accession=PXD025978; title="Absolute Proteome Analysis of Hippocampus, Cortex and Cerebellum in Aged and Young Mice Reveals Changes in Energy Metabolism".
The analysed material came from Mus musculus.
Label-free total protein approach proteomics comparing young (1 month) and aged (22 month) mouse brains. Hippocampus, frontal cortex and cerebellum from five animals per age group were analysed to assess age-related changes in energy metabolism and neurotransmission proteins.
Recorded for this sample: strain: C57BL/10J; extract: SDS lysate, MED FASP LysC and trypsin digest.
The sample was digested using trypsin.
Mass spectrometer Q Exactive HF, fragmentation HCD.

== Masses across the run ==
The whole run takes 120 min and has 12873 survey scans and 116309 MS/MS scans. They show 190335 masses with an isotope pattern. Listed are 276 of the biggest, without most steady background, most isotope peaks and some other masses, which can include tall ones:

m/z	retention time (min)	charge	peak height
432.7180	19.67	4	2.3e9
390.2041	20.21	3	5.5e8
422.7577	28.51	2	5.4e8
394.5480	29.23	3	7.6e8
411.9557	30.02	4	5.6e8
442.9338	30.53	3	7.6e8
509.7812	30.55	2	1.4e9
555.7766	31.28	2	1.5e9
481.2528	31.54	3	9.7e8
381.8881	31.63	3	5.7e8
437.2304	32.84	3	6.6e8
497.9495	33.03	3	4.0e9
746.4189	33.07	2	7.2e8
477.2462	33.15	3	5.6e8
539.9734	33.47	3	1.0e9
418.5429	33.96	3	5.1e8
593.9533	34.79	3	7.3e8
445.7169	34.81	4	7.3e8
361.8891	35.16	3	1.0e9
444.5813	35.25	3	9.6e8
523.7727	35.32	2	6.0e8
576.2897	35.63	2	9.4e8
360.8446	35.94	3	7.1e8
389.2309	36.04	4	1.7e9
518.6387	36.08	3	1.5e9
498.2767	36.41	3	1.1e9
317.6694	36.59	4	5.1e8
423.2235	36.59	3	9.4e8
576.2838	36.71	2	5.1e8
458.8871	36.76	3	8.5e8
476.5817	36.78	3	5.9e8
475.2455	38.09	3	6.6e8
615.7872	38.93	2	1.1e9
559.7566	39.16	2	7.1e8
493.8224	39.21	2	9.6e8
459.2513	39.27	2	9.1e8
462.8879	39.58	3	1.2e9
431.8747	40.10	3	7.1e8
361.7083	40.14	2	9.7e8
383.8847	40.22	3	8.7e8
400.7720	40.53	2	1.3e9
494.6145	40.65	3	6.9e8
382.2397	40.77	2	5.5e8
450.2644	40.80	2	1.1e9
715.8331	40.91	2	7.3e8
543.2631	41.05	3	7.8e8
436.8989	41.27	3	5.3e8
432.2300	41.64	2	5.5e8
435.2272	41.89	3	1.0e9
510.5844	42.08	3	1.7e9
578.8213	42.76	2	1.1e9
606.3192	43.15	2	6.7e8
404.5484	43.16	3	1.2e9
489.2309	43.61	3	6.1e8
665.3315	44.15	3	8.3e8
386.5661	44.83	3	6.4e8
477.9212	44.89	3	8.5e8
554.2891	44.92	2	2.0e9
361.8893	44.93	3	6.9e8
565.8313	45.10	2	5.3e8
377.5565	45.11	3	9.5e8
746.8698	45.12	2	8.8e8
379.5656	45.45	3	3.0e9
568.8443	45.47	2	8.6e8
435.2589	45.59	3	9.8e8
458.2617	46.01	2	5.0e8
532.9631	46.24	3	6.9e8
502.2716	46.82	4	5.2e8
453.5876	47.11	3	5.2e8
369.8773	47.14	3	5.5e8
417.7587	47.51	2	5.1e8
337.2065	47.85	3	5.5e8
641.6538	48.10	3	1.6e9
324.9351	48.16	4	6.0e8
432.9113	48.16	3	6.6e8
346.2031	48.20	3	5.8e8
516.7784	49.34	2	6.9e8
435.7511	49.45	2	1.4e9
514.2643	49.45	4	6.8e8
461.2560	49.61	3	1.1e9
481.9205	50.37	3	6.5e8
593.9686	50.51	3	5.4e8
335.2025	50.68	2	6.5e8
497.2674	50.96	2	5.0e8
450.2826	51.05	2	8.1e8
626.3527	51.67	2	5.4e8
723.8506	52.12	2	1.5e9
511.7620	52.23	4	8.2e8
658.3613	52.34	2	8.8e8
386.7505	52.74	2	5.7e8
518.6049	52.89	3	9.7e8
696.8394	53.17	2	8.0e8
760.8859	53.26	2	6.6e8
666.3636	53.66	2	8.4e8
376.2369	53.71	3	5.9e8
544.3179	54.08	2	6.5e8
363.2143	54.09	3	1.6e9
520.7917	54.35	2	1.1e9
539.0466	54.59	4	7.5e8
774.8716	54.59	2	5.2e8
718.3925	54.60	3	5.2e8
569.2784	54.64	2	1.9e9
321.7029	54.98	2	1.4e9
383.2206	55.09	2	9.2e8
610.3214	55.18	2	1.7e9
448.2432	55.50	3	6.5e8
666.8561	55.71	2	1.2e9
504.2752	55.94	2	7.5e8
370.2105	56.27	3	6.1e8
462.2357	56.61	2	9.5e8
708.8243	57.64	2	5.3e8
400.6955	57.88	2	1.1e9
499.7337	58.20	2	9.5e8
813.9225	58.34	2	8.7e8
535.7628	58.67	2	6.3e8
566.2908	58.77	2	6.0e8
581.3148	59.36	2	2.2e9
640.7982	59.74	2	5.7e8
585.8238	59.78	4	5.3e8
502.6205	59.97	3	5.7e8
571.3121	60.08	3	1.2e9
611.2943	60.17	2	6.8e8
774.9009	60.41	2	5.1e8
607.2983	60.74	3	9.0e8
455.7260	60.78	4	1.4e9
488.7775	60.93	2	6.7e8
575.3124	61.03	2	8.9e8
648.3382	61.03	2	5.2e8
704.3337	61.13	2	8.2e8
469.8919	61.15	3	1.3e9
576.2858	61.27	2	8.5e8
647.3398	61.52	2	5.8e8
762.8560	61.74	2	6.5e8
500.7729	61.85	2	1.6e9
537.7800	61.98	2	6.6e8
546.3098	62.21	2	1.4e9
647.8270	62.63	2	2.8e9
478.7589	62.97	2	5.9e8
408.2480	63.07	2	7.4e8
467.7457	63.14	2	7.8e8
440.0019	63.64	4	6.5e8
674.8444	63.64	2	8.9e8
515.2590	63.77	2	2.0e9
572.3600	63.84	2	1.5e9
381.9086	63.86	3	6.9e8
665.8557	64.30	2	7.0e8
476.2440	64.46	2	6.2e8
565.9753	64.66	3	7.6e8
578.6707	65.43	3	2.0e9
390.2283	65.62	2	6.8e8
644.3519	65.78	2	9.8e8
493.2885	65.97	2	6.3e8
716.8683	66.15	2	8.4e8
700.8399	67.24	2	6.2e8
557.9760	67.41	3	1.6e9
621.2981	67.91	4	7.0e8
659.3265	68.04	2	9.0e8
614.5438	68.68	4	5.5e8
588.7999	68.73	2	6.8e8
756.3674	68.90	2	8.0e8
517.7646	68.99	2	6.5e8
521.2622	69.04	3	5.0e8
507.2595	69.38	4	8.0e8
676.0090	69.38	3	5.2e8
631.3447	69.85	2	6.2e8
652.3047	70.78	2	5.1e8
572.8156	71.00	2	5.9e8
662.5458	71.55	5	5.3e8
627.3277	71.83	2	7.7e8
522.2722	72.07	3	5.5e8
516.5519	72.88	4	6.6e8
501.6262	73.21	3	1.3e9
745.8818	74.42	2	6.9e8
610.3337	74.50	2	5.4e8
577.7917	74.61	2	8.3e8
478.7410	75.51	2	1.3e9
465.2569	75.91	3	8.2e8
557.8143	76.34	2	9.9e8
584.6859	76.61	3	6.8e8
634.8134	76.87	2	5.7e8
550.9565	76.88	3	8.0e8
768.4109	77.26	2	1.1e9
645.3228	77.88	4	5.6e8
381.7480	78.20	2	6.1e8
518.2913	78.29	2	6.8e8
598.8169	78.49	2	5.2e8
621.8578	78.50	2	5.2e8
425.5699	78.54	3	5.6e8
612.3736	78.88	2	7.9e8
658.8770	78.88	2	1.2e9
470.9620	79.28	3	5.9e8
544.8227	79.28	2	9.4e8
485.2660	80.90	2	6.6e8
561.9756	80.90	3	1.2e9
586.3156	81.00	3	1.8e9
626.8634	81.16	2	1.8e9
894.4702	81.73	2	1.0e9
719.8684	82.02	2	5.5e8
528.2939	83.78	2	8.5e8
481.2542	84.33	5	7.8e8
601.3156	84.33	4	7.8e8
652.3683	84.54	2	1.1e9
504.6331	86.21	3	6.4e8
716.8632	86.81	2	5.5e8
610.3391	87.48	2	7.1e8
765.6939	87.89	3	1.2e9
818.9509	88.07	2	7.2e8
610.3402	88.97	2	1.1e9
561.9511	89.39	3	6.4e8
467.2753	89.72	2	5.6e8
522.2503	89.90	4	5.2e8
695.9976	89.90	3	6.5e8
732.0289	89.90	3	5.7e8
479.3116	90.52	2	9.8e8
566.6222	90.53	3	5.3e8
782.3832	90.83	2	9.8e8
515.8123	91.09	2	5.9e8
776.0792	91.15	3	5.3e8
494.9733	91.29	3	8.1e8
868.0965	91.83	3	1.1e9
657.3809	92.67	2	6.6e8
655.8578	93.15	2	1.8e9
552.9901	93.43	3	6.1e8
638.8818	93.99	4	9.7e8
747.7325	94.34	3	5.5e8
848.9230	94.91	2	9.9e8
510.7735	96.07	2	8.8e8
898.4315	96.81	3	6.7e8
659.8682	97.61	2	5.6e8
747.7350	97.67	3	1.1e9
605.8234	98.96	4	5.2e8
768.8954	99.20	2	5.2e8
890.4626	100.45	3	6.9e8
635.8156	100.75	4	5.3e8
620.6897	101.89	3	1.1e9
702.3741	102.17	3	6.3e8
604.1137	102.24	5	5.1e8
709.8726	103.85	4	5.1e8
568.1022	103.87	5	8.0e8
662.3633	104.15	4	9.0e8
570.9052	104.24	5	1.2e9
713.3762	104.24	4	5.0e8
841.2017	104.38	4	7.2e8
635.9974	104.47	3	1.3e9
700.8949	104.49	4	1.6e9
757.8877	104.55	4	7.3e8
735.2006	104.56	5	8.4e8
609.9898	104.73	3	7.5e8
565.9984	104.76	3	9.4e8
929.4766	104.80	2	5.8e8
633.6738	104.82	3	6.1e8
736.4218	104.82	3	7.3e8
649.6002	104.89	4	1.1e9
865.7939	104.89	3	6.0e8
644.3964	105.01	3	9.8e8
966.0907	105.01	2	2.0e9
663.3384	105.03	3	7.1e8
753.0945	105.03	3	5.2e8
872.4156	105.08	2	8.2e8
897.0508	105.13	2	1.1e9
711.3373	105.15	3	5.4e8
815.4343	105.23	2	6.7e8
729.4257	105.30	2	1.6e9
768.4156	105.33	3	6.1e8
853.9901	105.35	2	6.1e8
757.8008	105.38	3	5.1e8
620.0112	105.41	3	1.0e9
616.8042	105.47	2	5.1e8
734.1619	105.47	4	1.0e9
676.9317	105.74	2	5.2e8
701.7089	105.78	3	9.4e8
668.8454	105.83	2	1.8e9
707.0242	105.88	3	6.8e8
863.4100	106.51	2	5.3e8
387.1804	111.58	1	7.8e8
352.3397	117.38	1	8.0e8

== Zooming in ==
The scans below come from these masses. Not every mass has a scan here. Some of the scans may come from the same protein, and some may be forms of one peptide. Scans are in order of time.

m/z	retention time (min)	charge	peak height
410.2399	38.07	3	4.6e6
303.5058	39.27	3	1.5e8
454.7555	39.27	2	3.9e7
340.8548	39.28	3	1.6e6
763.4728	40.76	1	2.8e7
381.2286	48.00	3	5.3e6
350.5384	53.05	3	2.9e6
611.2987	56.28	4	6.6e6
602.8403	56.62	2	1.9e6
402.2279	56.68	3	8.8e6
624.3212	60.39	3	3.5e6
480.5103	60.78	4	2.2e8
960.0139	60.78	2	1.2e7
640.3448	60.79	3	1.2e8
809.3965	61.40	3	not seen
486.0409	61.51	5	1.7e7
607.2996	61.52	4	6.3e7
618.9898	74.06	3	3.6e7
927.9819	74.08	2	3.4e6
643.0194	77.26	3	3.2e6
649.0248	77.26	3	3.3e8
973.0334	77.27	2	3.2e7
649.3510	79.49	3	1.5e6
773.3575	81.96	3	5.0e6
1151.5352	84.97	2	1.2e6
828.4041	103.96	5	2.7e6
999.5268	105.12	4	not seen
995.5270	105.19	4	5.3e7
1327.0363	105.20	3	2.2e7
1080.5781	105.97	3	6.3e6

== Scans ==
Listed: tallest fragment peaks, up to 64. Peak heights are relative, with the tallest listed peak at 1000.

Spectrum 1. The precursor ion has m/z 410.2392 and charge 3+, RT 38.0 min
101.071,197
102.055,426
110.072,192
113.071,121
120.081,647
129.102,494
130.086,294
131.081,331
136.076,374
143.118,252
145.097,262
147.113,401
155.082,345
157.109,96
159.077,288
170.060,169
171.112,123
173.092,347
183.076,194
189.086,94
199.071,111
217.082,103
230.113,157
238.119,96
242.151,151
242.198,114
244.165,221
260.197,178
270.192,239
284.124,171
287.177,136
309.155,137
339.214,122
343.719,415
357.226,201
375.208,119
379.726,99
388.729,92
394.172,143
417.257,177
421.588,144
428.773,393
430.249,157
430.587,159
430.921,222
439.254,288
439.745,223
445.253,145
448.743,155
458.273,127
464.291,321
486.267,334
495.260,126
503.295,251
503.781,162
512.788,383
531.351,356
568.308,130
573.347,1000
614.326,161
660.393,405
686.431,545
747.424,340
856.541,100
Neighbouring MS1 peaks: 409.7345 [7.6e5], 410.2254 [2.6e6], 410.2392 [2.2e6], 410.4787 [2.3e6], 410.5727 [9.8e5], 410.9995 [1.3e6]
Candidate peptides: {"EATAGIIGVNRK": "near certain, 99%"}
Marked peaks:
- 102.055: a1
- 129.102: y1-H2O
- 130.086: y1-NH3
- 147.113: y1
- 173.092: a2
- 183.076: b2-H2O
- 230.113: internal TAG
- 242.151: internal AGI
- 284.124: b3-H2O
- 287.177: y5^2
- 343.719: y6^2
- 417.257: y3
- 428.773: y8^2
- 464.291: y9^2
- 573.347: y5
- 686.431: y6
- 856.541: y8

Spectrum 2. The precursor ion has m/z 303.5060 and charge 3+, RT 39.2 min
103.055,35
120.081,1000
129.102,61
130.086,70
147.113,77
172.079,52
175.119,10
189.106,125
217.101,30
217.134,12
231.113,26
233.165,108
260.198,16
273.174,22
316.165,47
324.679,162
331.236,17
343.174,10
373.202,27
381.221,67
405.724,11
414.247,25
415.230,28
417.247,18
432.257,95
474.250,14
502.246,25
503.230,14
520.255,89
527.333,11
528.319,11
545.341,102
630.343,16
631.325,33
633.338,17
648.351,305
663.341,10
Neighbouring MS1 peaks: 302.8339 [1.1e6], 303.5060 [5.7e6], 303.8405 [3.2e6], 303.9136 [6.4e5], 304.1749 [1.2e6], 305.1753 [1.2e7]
Candidate peptides: {"FICIREK": "near certain, 99%"}
Marked peaks:
- 120.081: imm(F)
- 129.102: y1-H2O
- 130.086: y1-NH3
- 147.113: y1
- 189.106: internal IC-CO
- 217.101: internal IC
- 233.165: a2
- 273.174: y4^2
- 316.165: y5-NH3^2
- 324.679: y5^2
- 373.202: internal CIR
- 381.221: y6^2
- 414.247: y3-H2O
- 415.230: y3-NH3
- 432.257: y3
- 502.246: internal CIRE
- 527.333: y4-H2O
- 528.319: y4-NH3
- 545.341: y4
- 630.343: y5-H2O
- 631.325: y5-NH3
- 648.351: y5

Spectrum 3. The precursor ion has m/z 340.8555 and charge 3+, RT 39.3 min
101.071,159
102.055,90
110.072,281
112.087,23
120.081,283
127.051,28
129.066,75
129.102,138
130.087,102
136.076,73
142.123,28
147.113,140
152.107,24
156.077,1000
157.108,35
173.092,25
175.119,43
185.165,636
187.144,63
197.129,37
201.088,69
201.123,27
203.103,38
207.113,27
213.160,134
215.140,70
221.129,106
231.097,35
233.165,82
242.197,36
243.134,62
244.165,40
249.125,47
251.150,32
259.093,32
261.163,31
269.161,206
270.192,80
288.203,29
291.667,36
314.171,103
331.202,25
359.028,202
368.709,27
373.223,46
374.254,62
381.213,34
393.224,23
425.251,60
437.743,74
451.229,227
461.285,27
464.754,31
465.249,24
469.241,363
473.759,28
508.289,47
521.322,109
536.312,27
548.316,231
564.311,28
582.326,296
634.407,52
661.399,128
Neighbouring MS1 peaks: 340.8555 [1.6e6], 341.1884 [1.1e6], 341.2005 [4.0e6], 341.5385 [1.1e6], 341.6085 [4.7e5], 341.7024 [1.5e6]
Candidate peptides: {"GAEELFARK": "likely, 65%", "none of these": "long shot, 35%"}
Marked peaks:
- 101.071: a2
- 102.055: imm(E)
- 112.087: imm(R-NH3)
- 120.081: imm(F)
- 129.066: b2
- 129.102: y1-H2O
- 130.087: y1-NH3
- 147.113: y1
- 261.163: y4^2
- 373.223: y6-H2O^2
- 374.254: y3
- 437.743: y7-H2O^2
- 473.759: y8-NH3^2
- 521.322: y4
- 634.407: y5

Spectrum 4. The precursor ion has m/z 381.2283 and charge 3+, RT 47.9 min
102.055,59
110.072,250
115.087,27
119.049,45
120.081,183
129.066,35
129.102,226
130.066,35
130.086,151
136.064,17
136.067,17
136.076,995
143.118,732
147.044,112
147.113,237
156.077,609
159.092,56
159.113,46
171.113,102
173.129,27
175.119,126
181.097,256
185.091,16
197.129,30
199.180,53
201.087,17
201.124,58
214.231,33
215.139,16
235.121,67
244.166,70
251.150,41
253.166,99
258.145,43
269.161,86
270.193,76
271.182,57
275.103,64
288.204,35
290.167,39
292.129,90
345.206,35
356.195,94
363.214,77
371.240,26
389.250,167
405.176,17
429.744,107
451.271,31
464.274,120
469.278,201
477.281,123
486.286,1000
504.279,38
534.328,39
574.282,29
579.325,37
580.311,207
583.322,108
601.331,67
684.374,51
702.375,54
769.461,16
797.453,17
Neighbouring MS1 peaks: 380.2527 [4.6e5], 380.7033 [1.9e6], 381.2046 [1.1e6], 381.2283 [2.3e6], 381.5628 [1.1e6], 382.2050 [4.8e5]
Candidate peptides: {"GILRTPDTIR": "near certain, 99%"}
Marked peaks:
- 143.118: a2
- 171.113: b2
- 175.119: y1
- 270.193: y2-H2O
- 288.204: y2
- 371.240: y3-H2O
- 389.250: y3
- 429.744: y7^2
- 477.281: y8-H2O^2
- 486.286: y8^2
- 504.279: y4
- 583.322: y5-H2O
- 601.331: y5
- 684.374: y6-H2O
- 702.375: y6

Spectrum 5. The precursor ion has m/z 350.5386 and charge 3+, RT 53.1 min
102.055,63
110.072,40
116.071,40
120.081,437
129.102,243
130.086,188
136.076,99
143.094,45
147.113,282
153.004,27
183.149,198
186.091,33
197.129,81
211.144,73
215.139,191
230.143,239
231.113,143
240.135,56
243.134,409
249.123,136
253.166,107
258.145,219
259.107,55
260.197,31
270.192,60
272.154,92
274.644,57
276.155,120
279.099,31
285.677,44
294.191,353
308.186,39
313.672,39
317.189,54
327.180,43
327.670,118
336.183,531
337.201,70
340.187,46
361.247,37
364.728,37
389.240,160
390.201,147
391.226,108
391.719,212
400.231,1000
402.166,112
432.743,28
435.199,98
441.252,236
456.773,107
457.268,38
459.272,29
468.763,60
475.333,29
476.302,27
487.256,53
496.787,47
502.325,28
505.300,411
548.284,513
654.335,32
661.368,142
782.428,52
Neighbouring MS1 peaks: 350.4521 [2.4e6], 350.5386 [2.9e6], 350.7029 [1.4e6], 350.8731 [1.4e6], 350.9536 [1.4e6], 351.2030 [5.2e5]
Candidate peptides: {"LYRVEIEK": "very likely, 90%"}
Marked peaks:
- 102.055: imm(E)
- 129.102: y1-H2O
- 130.086: y1-NH3
- 136.076: imm(Y)
- 147.113: y1
- 258.145: y2-H2O
- 276.155: y2
- 389.240: y3
- 468.763: y7^2
- 661.368: b5

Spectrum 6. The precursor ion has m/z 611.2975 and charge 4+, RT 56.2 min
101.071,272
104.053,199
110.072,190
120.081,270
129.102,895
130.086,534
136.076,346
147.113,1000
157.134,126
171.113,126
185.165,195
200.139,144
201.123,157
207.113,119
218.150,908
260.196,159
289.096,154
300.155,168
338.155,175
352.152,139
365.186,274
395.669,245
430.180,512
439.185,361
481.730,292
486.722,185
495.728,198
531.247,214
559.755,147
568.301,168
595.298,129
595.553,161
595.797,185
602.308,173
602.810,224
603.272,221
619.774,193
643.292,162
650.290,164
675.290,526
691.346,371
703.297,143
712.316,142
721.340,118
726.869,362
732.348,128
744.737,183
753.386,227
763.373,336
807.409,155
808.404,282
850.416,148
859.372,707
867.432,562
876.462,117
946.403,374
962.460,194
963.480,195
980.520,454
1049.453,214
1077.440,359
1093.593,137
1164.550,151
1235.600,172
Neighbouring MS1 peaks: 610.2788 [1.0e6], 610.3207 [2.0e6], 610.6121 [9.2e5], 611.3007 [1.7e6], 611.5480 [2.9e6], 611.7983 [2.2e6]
Candidate peptides: {"M(ox)FDRHSSLAGCQIINYRTDAK": "near certain, 99%"}
Marked peaks:
- 101.071: imm(Q)
- 104.053: imm(M)
- 110.072: imm(H)
- 120.081: imm(F)
- 129.102: y1-H2O
- 130.086: y1-NH3
- 136.076: imm(Y)
- 147.113: y1
- 200.139: y2-H2O
- 201.123: y2-NH3
- 218.150: y2
- 289.096: internal GCQ
- 352.152: b5^2
- 395.669: b6^2
- 430.180: b7-H2O^2
- 439.185: b7^2
- 486.722: b8-H2O^2
- 495.728: b8^2
- 531.247: b9^2
- 559.755: b10^2
- 595.298: prec-CH4SO^4
- 595.553: prec-CH4SO^4 isotope
- 675.290: b12^2
- 691.346: y12^2
- 703.297: b5
- 726.869: y13^2
- 753.386: y6
- 867.432: y7
- 963.480: y8-NH3
- 980.520: y8
- 1093.593: y9

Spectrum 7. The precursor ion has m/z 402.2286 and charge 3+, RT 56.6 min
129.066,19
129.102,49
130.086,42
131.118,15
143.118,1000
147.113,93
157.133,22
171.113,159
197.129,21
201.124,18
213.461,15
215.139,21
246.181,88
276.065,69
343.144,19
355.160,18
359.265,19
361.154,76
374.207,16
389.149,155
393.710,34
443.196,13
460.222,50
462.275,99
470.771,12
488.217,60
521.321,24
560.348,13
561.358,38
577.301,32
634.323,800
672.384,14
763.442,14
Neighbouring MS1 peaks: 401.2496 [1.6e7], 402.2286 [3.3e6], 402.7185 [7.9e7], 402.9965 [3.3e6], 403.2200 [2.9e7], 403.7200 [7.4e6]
Candidate peptides: {"LAGAEELFARK": "toss-up, 50%", "TVM(ox)KSGPEIVK": "long shot, 5%", "none of these": "toss-up, 45%"}
More than one peptide fits the precursor and some of the fragments.
Marked peaks (best match):
- 129.102: y1-H2O
- 130.086: y1-NH3
- 147.113: y1
- 157.133: a2
- 521.321: y4
- 763.442: y6

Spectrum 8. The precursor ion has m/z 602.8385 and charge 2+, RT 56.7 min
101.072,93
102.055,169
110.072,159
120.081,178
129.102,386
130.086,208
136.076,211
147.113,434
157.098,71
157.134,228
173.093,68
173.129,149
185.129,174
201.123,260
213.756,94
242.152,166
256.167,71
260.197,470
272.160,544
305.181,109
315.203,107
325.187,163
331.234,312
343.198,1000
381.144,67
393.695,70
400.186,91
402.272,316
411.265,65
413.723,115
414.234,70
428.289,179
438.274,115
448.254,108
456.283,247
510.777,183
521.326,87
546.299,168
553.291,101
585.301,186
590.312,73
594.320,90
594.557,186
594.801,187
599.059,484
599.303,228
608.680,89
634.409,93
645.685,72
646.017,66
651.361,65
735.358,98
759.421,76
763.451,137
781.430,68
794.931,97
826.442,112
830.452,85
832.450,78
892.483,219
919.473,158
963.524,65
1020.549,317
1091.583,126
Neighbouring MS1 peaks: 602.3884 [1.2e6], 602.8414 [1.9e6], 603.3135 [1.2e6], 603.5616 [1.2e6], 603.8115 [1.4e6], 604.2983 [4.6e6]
Candidate peptides: {"LAGAEELFARK": "near certain, 99%"}
Marked peaks:
- 102.055: imm(E)
- 120.081: imm(F)
- 129.102: y1-H2O
- 130.086: y1-NH3
- 147.113: y1
- 157.134: a2
- 185.129: b2
- 242.152: b3
- 510.777: y9^2
- 521.326: y4
- 546.299: y10^2
- 594.320: prec-NH3^2
- 634.409: y5
- 763.451: y6
- 892.483: y7
- 963.524: y8
- 1020.549: y9
- 1091.583: y10

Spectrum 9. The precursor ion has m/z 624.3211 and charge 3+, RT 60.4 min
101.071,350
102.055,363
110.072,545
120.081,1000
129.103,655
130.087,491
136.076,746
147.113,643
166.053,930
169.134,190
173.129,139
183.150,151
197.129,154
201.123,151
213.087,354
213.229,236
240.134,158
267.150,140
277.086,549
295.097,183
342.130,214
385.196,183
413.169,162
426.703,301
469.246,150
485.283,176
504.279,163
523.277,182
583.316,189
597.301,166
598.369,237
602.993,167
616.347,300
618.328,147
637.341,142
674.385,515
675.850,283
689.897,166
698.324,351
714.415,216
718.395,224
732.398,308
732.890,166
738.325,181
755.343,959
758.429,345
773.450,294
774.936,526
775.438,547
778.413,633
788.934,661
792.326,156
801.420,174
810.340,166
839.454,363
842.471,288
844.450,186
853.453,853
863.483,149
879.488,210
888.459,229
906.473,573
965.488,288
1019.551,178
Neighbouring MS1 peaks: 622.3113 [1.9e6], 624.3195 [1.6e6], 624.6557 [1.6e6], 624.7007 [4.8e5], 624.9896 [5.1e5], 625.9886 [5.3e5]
Candidate peptides: {"NNRPSEGPLQTRLLEM(ox)": "near certain, 99%"}
Marked peaks:
- 101.071: imm(Q)
- 102.055: imm(E)
- 166.053: y1
- 277.086: y2-H2O
- 295.097: y2
- 385.196: b3
- 426.703: b8^2
- 602.993: prec-CH4SO^3
- 675.850: b12^2
- 698.324: b6
- 714.415: y6-CH4SO
- 732.398: b13^2
- 738.325: b7-NH3
- 755.343: b7
- 778.413: y6
- 788.934: b14^2
- 842.471: y7-CH4SO
- 844.450: b15-H2O^2
- 853.453: b15^2
- 888.459: y7-H2O
- 906.473: y7
- 965.488: b9
- 1019.551: y8

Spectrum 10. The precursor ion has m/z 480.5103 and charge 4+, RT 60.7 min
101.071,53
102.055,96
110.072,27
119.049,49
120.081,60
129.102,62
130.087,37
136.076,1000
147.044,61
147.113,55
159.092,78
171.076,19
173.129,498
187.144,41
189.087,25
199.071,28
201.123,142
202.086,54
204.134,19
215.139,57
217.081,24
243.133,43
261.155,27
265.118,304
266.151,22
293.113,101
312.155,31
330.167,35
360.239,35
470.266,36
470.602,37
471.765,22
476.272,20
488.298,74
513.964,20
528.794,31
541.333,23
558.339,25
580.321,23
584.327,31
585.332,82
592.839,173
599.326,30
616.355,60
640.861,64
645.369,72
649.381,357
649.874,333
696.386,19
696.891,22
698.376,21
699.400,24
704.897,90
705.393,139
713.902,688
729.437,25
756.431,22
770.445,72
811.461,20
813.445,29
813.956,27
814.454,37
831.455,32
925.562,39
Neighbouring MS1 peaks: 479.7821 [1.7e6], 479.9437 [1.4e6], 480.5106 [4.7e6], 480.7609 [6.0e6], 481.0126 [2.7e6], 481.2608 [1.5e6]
Candidate peptides: {"YESLELCRPVLQQGRK": "near certain, 99%"}
Marked peaks:
- 101.071: imm(Q)
- 102.055: imm(E)
- 129.102: y1-H2O
- 130.087: y1-NH3
- 136.076: imm(Y)
- 147.113: y1
- 173.129: internal SL-CO
- 189.087: internal ES-CO
- 199.071: internal ES-H2O
- 201.123: internal SL
- 215.139: internal LE-CO
- 217.081: internal ES
- 243.133: internal LE
- 265.118: a2
- 293.113: b2
- 312.155: internal ESL-H2O
- 330.167: internal ESL
- 360.239: y3
- 476.272: y12^3
- 488.298: y4
- 513.964: y13^3
- 541.333: y9^2
- 584.327: y10-NH3^2
- 592.839: y10^2
- 599.326: y5-NH3
- 616.355: y5
- 640.861: y11-NH3^2
- 649.381: y11^2
- 704.897: y12-H2O^2
- 705.393: y12-NH3^2
- 713.902: y12^2
- 729.437: y6
- 770.445: y13^2
- 813.956: y14^2
- 814.454: y14^2 isotope
- 925.562: y8

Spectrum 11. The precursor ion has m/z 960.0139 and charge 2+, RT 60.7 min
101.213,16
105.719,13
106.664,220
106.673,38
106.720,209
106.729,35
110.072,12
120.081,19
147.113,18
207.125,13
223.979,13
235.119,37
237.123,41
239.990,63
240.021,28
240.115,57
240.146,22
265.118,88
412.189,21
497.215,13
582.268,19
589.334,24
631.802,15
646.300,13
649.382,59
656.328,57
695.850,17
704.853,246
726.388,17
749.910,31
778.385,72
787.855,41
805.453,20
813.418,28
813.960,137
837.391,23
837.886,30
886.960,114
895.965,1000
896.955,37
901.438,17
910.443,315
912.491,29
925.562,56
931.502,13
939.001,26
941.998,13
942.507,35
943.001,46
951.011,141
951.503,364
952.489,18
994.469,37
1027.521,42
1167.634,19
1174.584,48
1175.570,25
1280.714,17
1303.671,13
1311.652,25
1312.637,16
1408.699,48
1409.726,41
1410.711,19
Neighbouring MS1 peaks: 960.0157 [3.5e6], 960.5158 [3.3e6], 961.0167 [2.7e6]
The same neutral mass as scan 10, in a different charge state and at about the same time. Shared peaks include that scan's y1, y8, y11^2 and y14^2.
Candidate peptides: {"YESLELCRPVLQQGRK": "very likely, 90%"}
Marked peaks:
- 147.113: y1
- 265.118: a2
- 649.382: y11^2
- 805.453: y14-NH3^2
- 813.960: y14^2
- 886.960: b15^2
- 925.562: y8
- 951.011: prec-H2O^2
- 951.503: prec-NH3^2
- 994.469: b8
- 1167.634: y10-NH3
- 1303.671: b11

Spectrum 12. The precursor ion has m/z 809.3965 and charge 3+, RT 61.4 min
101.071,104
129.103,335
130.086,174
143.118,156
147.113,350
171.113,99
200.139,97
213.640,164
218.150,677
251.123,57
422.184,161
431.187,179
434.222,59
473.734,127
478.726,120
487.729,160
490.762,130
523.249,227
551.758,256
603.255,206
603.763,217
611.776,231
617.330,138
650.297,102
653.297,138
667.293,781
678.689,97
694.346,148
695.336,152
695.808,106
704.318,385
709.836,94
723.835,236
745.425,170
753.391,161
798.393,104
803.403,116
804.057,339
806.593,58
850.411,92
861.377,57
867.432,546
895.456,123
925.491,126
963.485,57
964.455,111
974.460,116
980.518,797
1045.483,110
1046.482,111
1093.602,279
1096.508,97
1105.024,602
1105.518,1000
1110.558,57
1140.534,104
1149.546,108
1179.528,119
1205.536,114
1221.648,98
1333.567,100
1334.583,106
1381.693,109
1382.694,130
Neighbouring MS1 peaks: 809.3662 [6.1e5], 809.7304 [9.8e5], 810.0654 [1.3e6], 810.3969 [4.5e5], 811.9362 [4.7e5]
Relative to scan 6, this peptide measures about 15.99 Da lighter. Shared peaks include that scan's y1, y2, y6, y7, y8 and y9. Moved by the same mass, divided by the ion's charge: that scan's b7^2 to 431.187, b8^2 to 487.729, b9^2 to 523.249, b10^2 to 551.758, b12^2 to 667.293.
Candidate peptides: {"MFDRHSSLAGCQIINYRTDAK": "near certain, 99%"}
Marked peaks:
- 101.071: imm(Q)
- 129.103: y1-H2O
- 130.086: y1-NH3
- 147.113: y1
- 200.139: y2-H2O
- 218.150: y2
- 251.123: a2
- 422.184: b7-H2O^2
- 431.187: b7^2
- 434.222: y4
- 478.726: b8-H2O^2
- 487.729: b8^2
- 490.762: y8^2
- 523.249: b9^2
- 551.758: b10^2
- 603.255: b11^2
- 667.293: b12^2
- 723.835: b13^2
- 753.391: y6
- 803.403: prec-H2O^3
- 850.411: y7-NH3
- 861.377: b7
- 867.432: y7
- 963.485: y8-NH3
- 974.460: b8
- 980.518: y8
- 1045.483: b9
- 1046.482: b9 isotope
- 1093.602: y9
- 1096.508: b19-NH3^2
- 1105.024: b19^2
- 1105.518: b19^2 isotope
- 1140.534: b20^2
- 1205.536: b11
- 1221.648: y10
- 1333.567: b12
- 1381.693: y12
- 1382.694: y12 isotope

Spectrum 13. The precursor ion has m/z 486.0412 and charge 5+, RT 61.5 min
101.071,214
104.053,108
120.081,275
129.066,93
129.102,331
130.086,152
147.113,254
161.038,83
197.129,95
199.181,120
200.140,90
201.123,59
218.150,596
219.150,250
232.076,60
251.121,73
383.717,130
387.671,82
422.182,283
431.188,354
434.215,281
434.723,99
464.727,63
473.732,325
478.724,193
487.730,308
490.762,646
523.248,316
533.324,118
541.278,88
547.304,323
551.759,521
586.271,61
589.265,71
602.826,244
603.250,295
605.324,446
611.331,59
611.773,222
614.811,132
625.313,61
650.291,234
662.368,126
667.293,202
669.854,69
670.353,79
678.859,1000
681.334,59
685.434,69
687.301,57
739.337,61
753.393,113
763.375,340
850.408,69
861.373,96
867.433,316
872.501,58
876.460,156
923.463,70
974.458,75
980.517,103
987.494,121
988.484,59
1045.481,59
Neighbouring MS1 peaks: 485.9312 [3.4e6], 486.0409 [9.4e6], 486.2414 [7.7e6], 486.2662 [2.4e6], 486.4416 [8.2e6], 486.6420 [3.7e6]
Same neutral mass as scan 12, at another charge and at about the same time. Shared peaks include that scan's b10^2, b12^2, y1, y2, y6, y7, y8 and y8^2.
Candidate peptides: {"MFDRHSSLAGCQIINYRTDAK": "near certain, 99%"}
Marked peaks:
- 101.071: imm(Q)
- 104.053: imm(M)
- 120.081: imm(F)
- 129.066: internal AG
- 129.102: y1-H2O
- 130.086: y1-NH3
- 147.113: y1
- 161.038: internal GC
- 200.140: y2-H2O
- 201.123: y2-NH3
- 218.150: y2
- 232.076: internal CQ
- 251.121: a2
- 387.671: b6^2
- 422.182: b7-H2O^2
- 431.188: b7^2
- 434.215: internal NYR
- 478.724: b8-H2O^2
- 487.730: b8^2
- 490.762: y8^2
- 523.248: b9^2
- 547.304: y9^2
- 551.759: b10^2
- 602.826: y10-NH3^2
- 611.331: y10^2
- 667.293: b12^2
- 687.301: b5
- 753.393: y6
- 850.408: y7-NH3
- 861.373: b7
- 867.433: y7
- 974.458: b8
- 980.517: y8
- 1045.481: b9

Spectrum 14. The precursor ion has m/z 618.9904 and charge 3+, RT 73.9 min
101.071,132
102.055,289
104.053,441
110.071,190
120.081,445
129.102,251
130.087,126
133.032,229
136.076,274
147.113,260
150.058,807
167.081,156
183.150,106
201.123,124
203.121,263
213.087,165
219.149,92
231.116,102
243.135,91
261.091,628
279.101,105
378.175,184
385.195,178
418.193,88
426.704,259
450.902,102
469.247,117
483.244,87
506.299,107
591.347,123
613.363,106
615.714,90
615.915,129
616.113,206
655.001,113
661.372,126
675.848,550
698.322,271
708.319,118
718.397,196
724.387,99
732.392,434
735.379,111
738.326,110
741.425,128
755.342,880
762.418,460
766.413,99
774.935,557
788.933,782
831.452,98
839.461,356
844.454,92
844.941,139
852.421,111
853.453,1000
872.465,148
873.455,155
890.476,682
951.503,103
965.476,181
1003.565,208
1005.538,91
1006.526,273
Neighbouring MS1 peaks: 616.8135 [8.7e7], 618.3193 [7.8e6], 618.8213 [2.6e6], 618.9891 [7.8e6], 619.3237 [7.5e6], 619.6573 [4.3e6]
Compared with scan 9, this peptide measures about 15.99 Da lighter. Shared peaks include that scan's b6, b7, b8^2, b9, b12^2, b13^2, b14^2 and b15^2. Shifted by that mass: that scan's y1 to 150.058, y2 to 279.101, y6 to 762.418, y7 to 890.476, y8 to 1003.565.
Candidate peptides: {"NNRPSEGPLQTRLLEM": "near certain, 99%"}
Marked peaks:
- 101.071: imm(Q)
- 102.055: imm(E)
- 104.053: imm(M)
- 150.058: y1
- 243.135: internal LE
- 261.091: y2-H2O
- 279.101: y2
- 378.175: b7^2
- 385.195: b3
- 418.193: b8-NH3^2
- 426.704: b8^2
- 483.244: b9^2
- 661.372: y5
- 675.848: b12^2
- 698.322: b6
- 732.392: b13^2
- 755.342: b7
- 762.418: y6
- 788.933: b14^2
- 844.454: b15-H2O^2
- 844.941: b15-NH3^2
- 853.453: b15^2
- 872.465: y7-H2O
- 873.455: y7-NH3
- 890.476: y7
- 965.476: b9
- 1003.565: y8

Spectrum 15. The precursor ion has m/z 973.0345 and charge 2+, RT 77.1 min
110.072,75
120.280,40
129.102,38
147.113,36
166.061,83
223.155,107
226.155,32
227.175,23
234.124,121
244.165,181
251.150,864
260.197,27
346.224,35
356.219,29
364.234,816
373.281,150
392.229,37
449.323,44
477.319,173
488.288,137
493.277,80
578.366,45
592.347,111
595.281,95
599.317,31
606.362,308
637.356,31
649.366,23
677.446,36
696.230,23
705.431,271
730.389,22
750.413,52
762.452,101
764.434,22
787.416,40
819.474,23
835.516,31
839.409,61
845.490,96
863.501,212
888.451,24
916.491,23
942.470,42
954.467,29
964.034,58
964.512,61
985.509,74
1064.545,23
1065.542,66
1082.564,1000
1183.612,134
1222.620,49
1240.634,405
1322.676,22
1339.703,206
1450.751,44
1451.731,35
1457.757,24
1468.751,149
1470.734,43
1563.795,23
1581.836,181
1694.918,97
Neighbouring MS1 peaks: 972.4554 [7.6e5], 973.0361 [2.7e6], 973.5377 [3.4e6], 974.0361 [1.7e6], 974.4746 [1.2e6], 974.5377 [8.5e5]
Candidate peptides: {"LHIIEVGTPPTGNQPFPK": "near certain, 99%"}
Marked peaks:
- 110.072: imm(H)
- 129.102: y1-H2O
- 147.113: y1
- 223.155: a2
- 226.155: y2-H2O
- 227.175: internal II
- 244.165: y2
- 251.150: b2
- 346.224: b3-H2O
- 356.219: internal IIE
- 364.234: b3
- 449.323: a4
- 477.319: b4
- 488.288: y4
- 493.277: internal HIIE
- 578.366: a5
- 595.281: internal PPTGNQ
- 599.317: y5-NH3
- 606.362: b5
- 705.431: b6
- 730.389: y6
- 762.452: b7
- 787.416: y7
- 845.490: b8-H2O
- 863.501: b8
- 888.451: y8
- 916.491: y17^2
- 964.034: prec-H2O^2
- 964.512: prec-NH3^2
- 985.509: y9
- 1064.545: y10-H2O
- 1065.542: y10-NH3
- 1082.564: y10
- 1183.612: y11
- 1222.620: y12-H2O
- 1240.634: y12
- 1322.676: y13-NH3
- 1339.703: y13
- 1451.731: y14-NH3
- 1468.751: y14
- 1581.836: y15
- 1694.918: y16

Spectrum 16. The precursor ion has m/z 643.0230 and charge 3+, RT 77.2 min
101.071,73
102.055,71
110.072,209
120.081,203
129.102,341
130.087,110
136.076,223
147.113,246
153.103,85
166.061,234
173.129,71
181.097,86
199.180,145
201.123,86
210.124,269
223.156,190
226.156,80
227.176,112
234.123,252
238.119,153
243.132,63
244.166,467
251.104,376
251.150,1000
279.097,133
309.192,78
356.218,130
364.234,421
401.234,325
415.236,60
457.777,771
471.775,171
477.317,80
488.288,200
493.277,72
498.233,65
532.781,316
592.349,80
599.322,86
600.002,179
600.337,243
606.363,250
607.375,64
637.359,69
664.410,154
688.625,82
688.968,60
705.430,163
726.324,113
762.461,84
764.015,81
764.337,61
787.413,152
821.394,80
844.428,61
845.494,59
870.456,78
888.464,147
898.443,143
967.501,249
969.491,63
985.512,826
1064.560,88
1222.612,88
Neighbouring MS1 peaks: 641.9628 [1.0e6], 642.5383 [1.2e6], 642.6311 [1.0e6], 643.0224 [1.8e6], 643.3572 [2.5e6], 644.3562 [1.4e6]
Candidate peptides: not identified

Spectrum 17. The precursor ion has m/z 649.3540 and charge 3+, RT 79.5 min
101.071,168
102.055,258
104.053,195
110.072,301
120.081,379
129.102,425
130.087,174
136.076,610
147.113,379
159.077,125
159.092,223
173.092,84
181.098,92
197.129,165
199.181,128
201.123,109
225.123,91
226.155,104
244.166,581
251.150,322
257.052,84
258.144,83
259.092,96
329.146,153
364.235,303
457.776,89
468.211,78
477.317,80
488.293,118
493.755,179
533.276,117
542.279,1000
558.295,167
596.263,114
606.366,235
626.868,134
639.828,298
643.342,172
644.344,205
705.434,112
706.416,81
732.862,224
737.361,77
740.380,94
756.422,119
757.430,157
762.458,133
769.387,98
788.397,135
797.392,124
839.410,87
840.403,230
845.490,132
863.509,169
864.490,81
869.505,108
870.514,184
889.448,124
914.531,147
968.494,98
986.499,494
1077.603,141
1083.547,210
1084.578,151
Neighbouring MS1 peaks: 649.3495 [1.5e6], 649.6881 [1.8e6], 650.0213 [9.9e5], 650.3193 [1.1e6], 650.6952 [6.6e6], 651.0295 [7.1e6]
Against scan 15, this peptide measures about 0.99 Da heavier. Recurring here: that scan's b4, b5, b6, b7, b8, y1, y2 and y4. Moved by the same mass: that scan's y7 to 788.397, y8 to 889.448, y9 to 986.499, y10 to 1083.547.
Candidate peptides: {"LHIIEVGTPPTGN(deam)QPFPK": "very likely, 85%", "LHIIEVGTPPTGNQ(deam)PFPK": "long shot, 10%"}
These differ only in where the modification sits.
Marked peaks (best match):
- 101.071: imm(Q)
- 102.055: imm(E)
- 110.072: imm(H)
- 120.081: imm(F)
- 129.102: y1-H2O
- 130.087: y1-NH3
- 147.113: y1
- 159.077: internal GT
- 226.155: y2-H2O
- 244.166: y2
- 251.150: b2
- 258.144: internal VGT
- 364.235: b3
- 468.211: internal PPTGN(deam)
- 477.317: b4
- 488.293: y4
- 493.755: y9^2
- 533.276: y10-H2O^2
- 542.279: y10^2
- 606.366: b5
- 643.342: prec-H2O^3
- 705.434: b6
- 762.458: b7
- 788.397: y7
- 845.490: b8-H2O
- 863.509: b8
- 889.448: y8
- 968.494: y9-H2O
- 986.499: y9
- 1083.547: y10

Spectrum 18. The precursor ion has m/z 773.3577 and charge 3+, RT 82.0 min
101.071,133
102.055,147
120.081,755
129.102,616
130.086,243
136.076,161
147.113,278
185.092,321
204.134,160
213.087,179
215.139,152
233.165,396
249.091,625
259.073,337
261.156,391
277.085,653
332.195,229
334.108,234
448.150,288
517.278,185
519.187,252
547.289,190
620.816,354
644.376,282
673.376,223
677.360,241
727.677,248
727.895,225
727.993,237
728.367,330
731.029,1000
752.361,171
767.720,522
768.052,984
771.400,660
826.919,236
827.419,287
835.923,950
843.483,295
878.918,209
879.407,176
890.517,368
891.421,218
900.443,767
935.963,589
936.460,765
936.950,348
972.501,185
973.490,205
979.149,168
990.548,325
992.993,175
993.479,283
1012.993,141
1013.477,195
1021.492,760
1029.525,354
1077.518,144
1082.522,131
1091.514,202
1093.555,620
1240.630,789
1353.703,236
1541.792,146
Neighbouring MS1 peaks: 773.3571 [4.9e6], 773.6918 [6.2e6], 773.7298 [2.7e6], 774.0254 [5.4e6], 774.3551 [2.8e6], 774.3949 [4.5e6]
Candidate peptides: {"M(ox)EGNAEESTLFCFAVRGQAGGK": "near certain, 99%"}
Marked peaks:
- 101.071: imm(Q)
- 102.055: imm(E)
- 120.081: imm(F)
- 129.102: y1-H2O
- 130.086: y1-NH3
- 147.113: y1
- 204.134: y2
- 213.087: b2-CH4SO
- 215.139: internal TL
- 249.091: a2
- 259.073: b2-H2O
- 261.156: y3
- 277.085: b2
- 332.195: y4
- 334.108: b3
- 448.150: b4
- 517.278: y6
- 519.187: b5
- 547.289: y11^2
- 620.816: y12^2
- 673.376: y7
- 677.360: y13^2
- 771.400: y15^2
- 826.919: y16-H2O^2
- 827.419: y16-NH3^2
- 835.923: y16^2
- 843.483: y9
- 900.443: y17^2
- 935.963: y18^2
- 936.460: y18^2 isotope
- 990.548: y10
- 992.993: y19^2
- 1012.993: y20-NH3^2
- 1021.492: y20^2
- 1093.555: y11
- 1240.630: y12
- 1353.703: y13
- 1541.792: y15

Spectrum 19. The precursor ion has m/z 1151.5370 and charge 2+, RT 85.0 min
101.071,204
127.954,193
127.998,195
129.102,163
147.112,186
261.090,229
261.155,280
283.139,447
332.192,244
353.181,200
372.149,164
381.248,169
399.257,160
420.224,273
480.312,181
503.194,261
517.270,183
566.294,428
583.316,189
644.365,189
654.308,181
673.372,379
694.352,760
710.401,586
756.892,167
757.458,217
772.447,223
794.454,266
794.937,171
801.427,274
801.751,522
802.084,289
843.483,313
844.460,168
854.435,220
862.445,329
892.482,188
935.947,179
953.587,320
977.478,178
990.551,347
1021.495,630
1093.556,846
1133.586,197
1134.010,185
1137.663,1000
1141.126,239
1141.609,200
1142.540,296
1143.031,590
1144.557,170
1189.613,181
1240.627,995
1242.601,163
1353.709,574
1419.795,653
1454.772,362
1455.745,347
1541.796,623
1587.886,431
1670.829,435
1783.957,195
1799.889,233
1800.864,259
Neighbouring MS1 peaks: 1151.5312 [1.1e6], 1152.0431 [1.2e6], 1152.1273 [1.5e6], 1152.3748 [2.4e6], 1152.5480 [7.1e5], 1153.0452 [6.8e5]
Against scan 18, this peptide measures about 15.99 Da lighter. Recurring here: that scan's y9, y10, y11, y12, y13, y15, y18^2 and y20^2. Moved by the same mass: that scan's b2 to 261.090, b5 to 503.194.
Candidate peptides: {"MEGNAEESTLFCFAVRGQAGGK": "near certain, 99%"}
Marked peaks:
- 101.071: imm(Q)
- 129.102: y1-H2O
- 147.112: y1
- 261.090: b2
- 261.155: y3
- 332.192: y4
- 372.149: internal EGNA
- 503.194: b5
- 517.270: y6
- 673.372: y7
- 772.447: y8
- 843.483: y9
- 935.947: y18^2
- 990.551: y10
- 1021.495: y20^2
- 1093.556: y11
- 1142.540: prec-H2O^2
- 1143.031: prec-NH3^2
- 1240.627: y12
- 1353.709: y13
- 1454.772: y14
- 1541.796: y15
- 1670.829: y16
- 1799.889: y17

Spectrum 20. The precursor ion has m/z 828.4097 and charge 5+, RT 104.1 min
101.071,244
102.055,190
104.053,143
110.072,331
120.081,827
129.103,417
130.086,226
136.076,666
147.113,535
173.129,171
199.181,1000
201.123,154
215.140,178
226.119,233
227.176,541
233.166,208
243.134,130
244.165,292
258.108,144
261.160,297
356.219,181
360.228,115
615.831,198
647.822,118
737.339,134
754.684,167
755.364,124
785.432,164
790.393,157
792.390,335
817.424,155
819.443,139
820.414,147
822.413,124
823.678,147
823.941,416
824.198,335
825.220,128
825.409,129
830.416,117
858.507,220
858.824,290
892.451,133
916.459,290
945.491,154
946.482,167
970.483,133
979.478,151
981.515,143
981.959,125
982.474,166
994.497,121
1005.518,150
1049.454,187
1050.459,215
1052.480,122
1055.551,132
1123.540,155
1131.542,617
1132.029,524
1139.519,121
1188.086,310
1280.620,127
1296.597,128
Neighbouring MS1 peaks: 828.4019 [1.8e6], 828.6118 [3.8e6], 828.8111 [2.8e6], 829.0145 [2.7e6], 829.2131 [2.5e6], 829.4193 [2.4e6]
Candidate peptides: {"LLEMNLM(ox)HAPQVADAILGNQMFTHYDRAHIAQLCEK": "toss-up, 50%", "LLEM(ox)NLMHAPQVADAILGNQMFTHYDRAHIAQLCEK": "long shot, 35%"}
These differ only in where the modification sits.
Marked peaks (best match):
- 101.071: imm(Q)
- 102.055: imm(E)
- 104.053: imm(M)
- 110.072: imm(H)
- 120.081: imm(F)
- 129.103: y1-H2O
- 130.086: y1-NH3
- 136.076: imm(Y)
- 147.113: y1
- 199.181: a2
- 215.140: internal LE-CO
- 226.119: internal PQ
- 227.176: b2
- 243.134: internal LE
- 258.108: internal ADA
- 356.219: b3
- 647.822: b11^2
- 754.684: y19^3
- 790.393: b14^2
- 792.390: y13^2
- 916.459: y15^2
- 981.959: y16^2
- 994.497: y9-H2O
- 1005.518: b9-CH4SO
- 1052.480: b9-NH3
- 1131.542: y19^2
- 1188.086: y20^2

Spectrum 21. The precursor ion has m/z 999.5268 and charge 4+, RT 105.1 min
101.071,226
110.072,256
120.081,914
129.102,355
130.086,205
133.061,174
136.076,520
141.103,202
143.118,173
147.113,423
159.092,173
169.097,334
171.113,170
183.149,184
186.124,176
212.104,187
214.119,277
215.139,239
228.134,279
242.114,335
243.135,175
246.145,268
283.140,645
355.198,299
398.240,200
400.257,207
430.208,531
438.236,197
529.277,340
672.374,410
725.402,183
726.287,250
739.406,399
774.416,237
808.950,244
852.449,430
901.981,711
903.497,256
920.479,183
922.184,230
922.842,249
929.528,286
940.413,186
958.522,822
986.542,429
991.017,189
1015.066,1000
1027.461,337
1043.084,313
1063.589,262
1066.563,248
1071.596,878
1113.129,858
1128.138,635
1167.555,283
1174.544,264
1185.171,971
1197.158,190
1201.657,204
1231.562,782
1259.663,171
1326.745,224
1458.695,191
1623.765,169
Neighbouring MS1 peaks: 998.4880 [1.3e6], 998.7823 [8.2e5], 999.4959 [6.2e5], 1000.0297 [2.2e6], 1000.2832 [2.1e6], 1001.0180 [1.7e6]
Candidate peptides: {"(ac)-AQILPIRFQEHLQLQNLGINPANIGFSTLTM(ox)ESDK": "very likely, 90%"}
Marked peaks:
- 101.071: imm(Q)
- 110.072: imm(H)
- 120.081: imm(F)
- 129.102: y1-H2O
- 130.086: y1-NH3
- 147.113: y1
- 214.119: a2
- 242.114: b2
- 283.140: internal NPA
- 355.198: b3
- 398.240: internal NLGI
- 808.950: b13^2
- 922.184: b24^3
- 929.528: b15^2
- 986.542: b16^2
- 1027.461: y9
- 1043.084: b17^2
- 1071.596: b18^2
- 1128.138: b19^2
- 1167.555: y11-CH4SO
- 1185.171: b20^2
- 1231.562: y11

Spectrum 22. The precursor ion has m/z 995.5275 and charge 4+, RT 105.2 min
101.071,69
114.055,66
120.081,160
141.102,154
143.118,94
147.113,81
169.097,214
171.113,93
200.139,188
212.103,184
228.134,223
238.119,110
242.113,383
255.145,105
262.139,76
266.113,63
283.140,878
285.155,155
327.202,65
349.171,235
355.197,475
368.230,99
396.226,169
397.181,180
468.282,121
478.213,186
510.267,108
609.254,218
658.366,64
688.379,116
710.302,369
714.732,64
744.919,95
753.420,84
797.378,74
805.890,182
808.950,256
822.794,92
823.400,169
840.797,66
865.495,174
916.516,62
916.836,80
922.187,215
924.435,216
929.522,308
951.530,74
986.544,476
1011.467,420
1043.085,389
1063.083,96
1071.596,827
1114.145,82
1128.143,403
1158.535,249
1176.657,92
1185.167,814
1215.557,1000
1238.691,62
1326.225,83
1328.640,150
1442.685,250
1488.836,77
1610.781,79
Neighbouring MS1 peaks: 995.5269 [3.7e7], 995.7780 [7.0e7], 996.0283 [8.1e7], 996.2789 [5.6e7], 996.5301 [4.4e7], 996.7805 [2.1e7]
Relative to scan 21, the neutral mass is about 16.00 Da lighter. The peaks in common include that scan's b15^2, b16^2, b17^2, b18^2, b19^2, b20^2, b24^3 and y1. Shifted by that mass: that scan's y9 to 1011.467, y11 to 1215.557.
Candidate peptides: {"(ac)-AQILPIRFQEHLQLQNLGINPANIGFSTLTMESDK": "near certain, 99%"}
Marked peaks:
- 101.071: imm(Q)
- 114.055: b1
- 120.081: imm(F)
- 141.102: internal PA-CO
- 143.118: internal LG-CO
- 147.113: y1
- 169.097: internal PA
- 171.113: internal LG
- 200.139: internal NL-CO
- 212.103: internal NP
- 228.134: internal NL
- 242.113: b2
- 262.139: y2
- 283.140: internal NPA
- 285.155: internal NLG
- 327.202: a3
- 349.171: y3
- 355.197: b3
- 396.226: internal INPA
- 397.181: internal NPAN
- 468.282: b4
- 478.213: y4
- 609.254: y5
- 688.379: b11^2
- 710.302: y6
- 714.732: b18^3
- 744.919: b12^2
- 797.378: y15-NH3^2
- 805.890: y15^2
- 808.950: b13^2
- 822.794: b21^3
- 865.495: b14^2
- 922.187: b24^3
- 924.435: y8
- 929.522: b15^2
- 986.544: b16^2
- 1011.467: y9
- 1043.085: b17^2
- 1063.083: b18-NH3^2
- 1071.596: b18^2
- 1128.143: b19^2
- 1158.535: y10
- 1176.657: b20-NH3^2
- 1185.167: b20^2
- 1215.557: y11
- 1238.691: b10
- 1326.225: b23^2
- 1328.640: y12
- 1442.685: y13
- 1488.836: b12
- 1610.781: y15

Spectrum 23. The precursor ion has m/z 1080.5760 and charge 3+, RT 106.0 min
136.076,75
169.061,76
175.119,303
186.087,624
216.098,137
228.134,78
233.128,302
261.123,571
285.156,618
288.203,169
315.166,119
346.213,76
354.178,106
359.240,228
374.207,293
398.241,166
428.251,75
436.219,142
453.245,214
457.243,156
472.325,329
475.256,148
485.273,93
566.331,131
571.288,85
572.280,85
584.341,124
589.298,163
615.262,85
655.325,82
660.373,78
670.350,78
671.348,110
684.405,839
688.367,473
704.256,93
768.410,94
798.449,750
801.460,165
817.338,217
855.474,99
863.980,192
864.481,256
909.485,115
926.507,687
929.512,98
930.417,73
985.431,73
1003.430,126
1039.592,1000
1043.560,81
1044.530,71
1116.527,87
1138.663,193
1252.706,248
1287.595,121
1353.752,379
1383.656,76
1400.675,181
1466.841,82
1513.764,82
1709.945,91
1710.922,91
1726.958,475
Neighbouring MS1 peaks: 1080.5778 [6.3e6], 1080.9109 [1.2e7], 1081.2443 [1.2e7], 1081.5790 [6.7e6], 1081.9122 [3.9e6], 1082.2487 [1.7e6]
Candidate peptides: {"GQVLSVCVEEENIIPYITNVLQNPDLALR": "near certain, 99%"}
Marked peaks:
- 136.076: imm(Y)
- 169.061: b2-NH3
- 175.119: y1
- 186.087: b2
- 216.098: internal TN
- 228.134: internal QV
- 233.128: internal PY-CO
- 261.123: internal PY
- 285.156: b3
- 288.203: y2
- 315.166: internal TNV
- 359.240: y3
- 374.207: internal IPY
- 398.241: b4
- 428.251: internal QVLS
- 453.245: internal LQNP
- 472.325: y4
- 475.256: internal PYIT
- 485.273: b5
- 566.331: b6-H2O
- 584.341: b6
- 589.298: internal PYITN
- 684.405: y6
- 688.367: internal PYITNV
- 768.410: b8-H2O
- 798.449: y7
- 855.474: y15-NH3^2
- 863.980: y15^2
- 864.481: y15^2 isotope
- 909.485: y8-NH3
- 926.507: y8
- 1039.592: y9
- 1138.663: y10
- 1252.706: y11
- 1287.595: b12
- 1353.752: y12
- 1383.656: b13-NH3
- 1400.675: b13
- 1466.841: y13
- 1513.764: b14
- 1726.958: y15

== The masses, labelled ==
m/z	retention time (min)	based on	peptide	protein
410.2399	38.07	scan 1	EATAGIIGVNRK	Cltc
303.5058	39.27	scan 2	FICIREK	Cltc
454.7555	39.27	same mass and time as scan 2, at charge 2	FICIREK	Cltc
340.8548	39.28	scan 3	GAEELFARK (uncertain)	Cltc, if the peptide is right
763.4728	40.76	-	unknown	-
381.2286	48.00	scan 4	GILRTPDTIR	Cltc
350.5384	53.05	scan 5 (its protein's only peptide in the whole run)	LYRVEIEK	Serpinb6e (rests on one peptide)
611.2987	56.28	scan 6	M(ox)FDRHSSLAGCQIINYRTDAK	Cltc
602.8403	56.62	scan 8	LAGAEELFARK	Cltc
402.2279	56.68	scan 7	LAGAEELFARK (uncertain)	Cltc, if the peptide is right
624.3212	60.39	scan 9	NNRPSEGPLQTRLLEM(ox)	Cltc
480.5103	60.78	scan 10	YESLELCRPVLQQGRK	Cltc
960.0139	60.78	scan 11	YESLELCRPVLQQGRK	Cltc
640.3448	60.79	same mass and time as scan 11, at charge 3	YESLELCRPVLQQGRK	Cltc
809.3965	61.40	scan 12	MFDRHSSLAGCQIINYRTDAK	Cltc
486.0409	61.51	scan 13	MFDRHSSLAGCQIINYRTDAK	Cltc
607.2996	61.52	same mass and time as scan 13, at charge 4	MFDRHSSLAGCQIINYRTDAK	Cltc
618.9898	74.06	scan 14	NNRPSEGPLQTRLLEM	Cltc
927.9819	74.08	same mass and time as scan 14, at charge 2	NNRPSEGPLQTRLLEM	Cltc
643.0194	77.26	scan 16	unknown	-
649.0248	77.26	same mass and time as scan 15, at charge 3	LHIIEVGTPPTGNQPFPK	Cltc
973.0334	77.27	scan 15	LHIIEVGTPPTGNQPFPK	Cltc
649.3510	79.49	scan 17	LHIIEVGTPPTGN(deam)QPFPK (site uncertain)	Cltc
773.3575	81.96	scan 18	M(ox)EGNAEESTLFCFAVRGQAGGK	Cltc
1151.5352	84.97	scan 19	MEGNAEESTLFCFAVRGQAGGK	Cltc
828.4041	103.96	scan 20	LLEMNLM(ox)HAPQVADAILGNQMFTHYDRAHIAQLCEK (site uncertain)	Cltc
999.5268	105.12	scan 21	(ac)-AQILPIRFQEHLQLQNLGINPANIGFSTLTM(ox)ESDK	Cltc
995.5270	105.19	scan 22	(ac)-AQILPIRFQEHLQLQNLGINPANIGFSTLTMESDK	Cltc
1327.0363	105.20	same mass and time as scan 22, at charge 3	(ac)-AQILPIRFQEHLQLQNLGINPANIGFSTLTMESDK	Cltc
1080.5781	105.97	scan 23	GQVLSVCVEEENIIPYITNVLQNPDLALR	Cltc

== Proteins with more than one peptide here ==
- Scans 1, 2, 4, 6, 8, 9, 10, 11, 12, 13, 14, 15, 17, 18, 19, 20, 21, 22 and 23: 12 peptides of Clathrin heavy chain 1 (Cltc, Q68FD5). These scans cover residues 2-43, 141-161, 206-245, 310-350, 357-367, 390-399, 430-445 and 572-619 of its 1675 residues. Scans 3 and 7 may belong here too.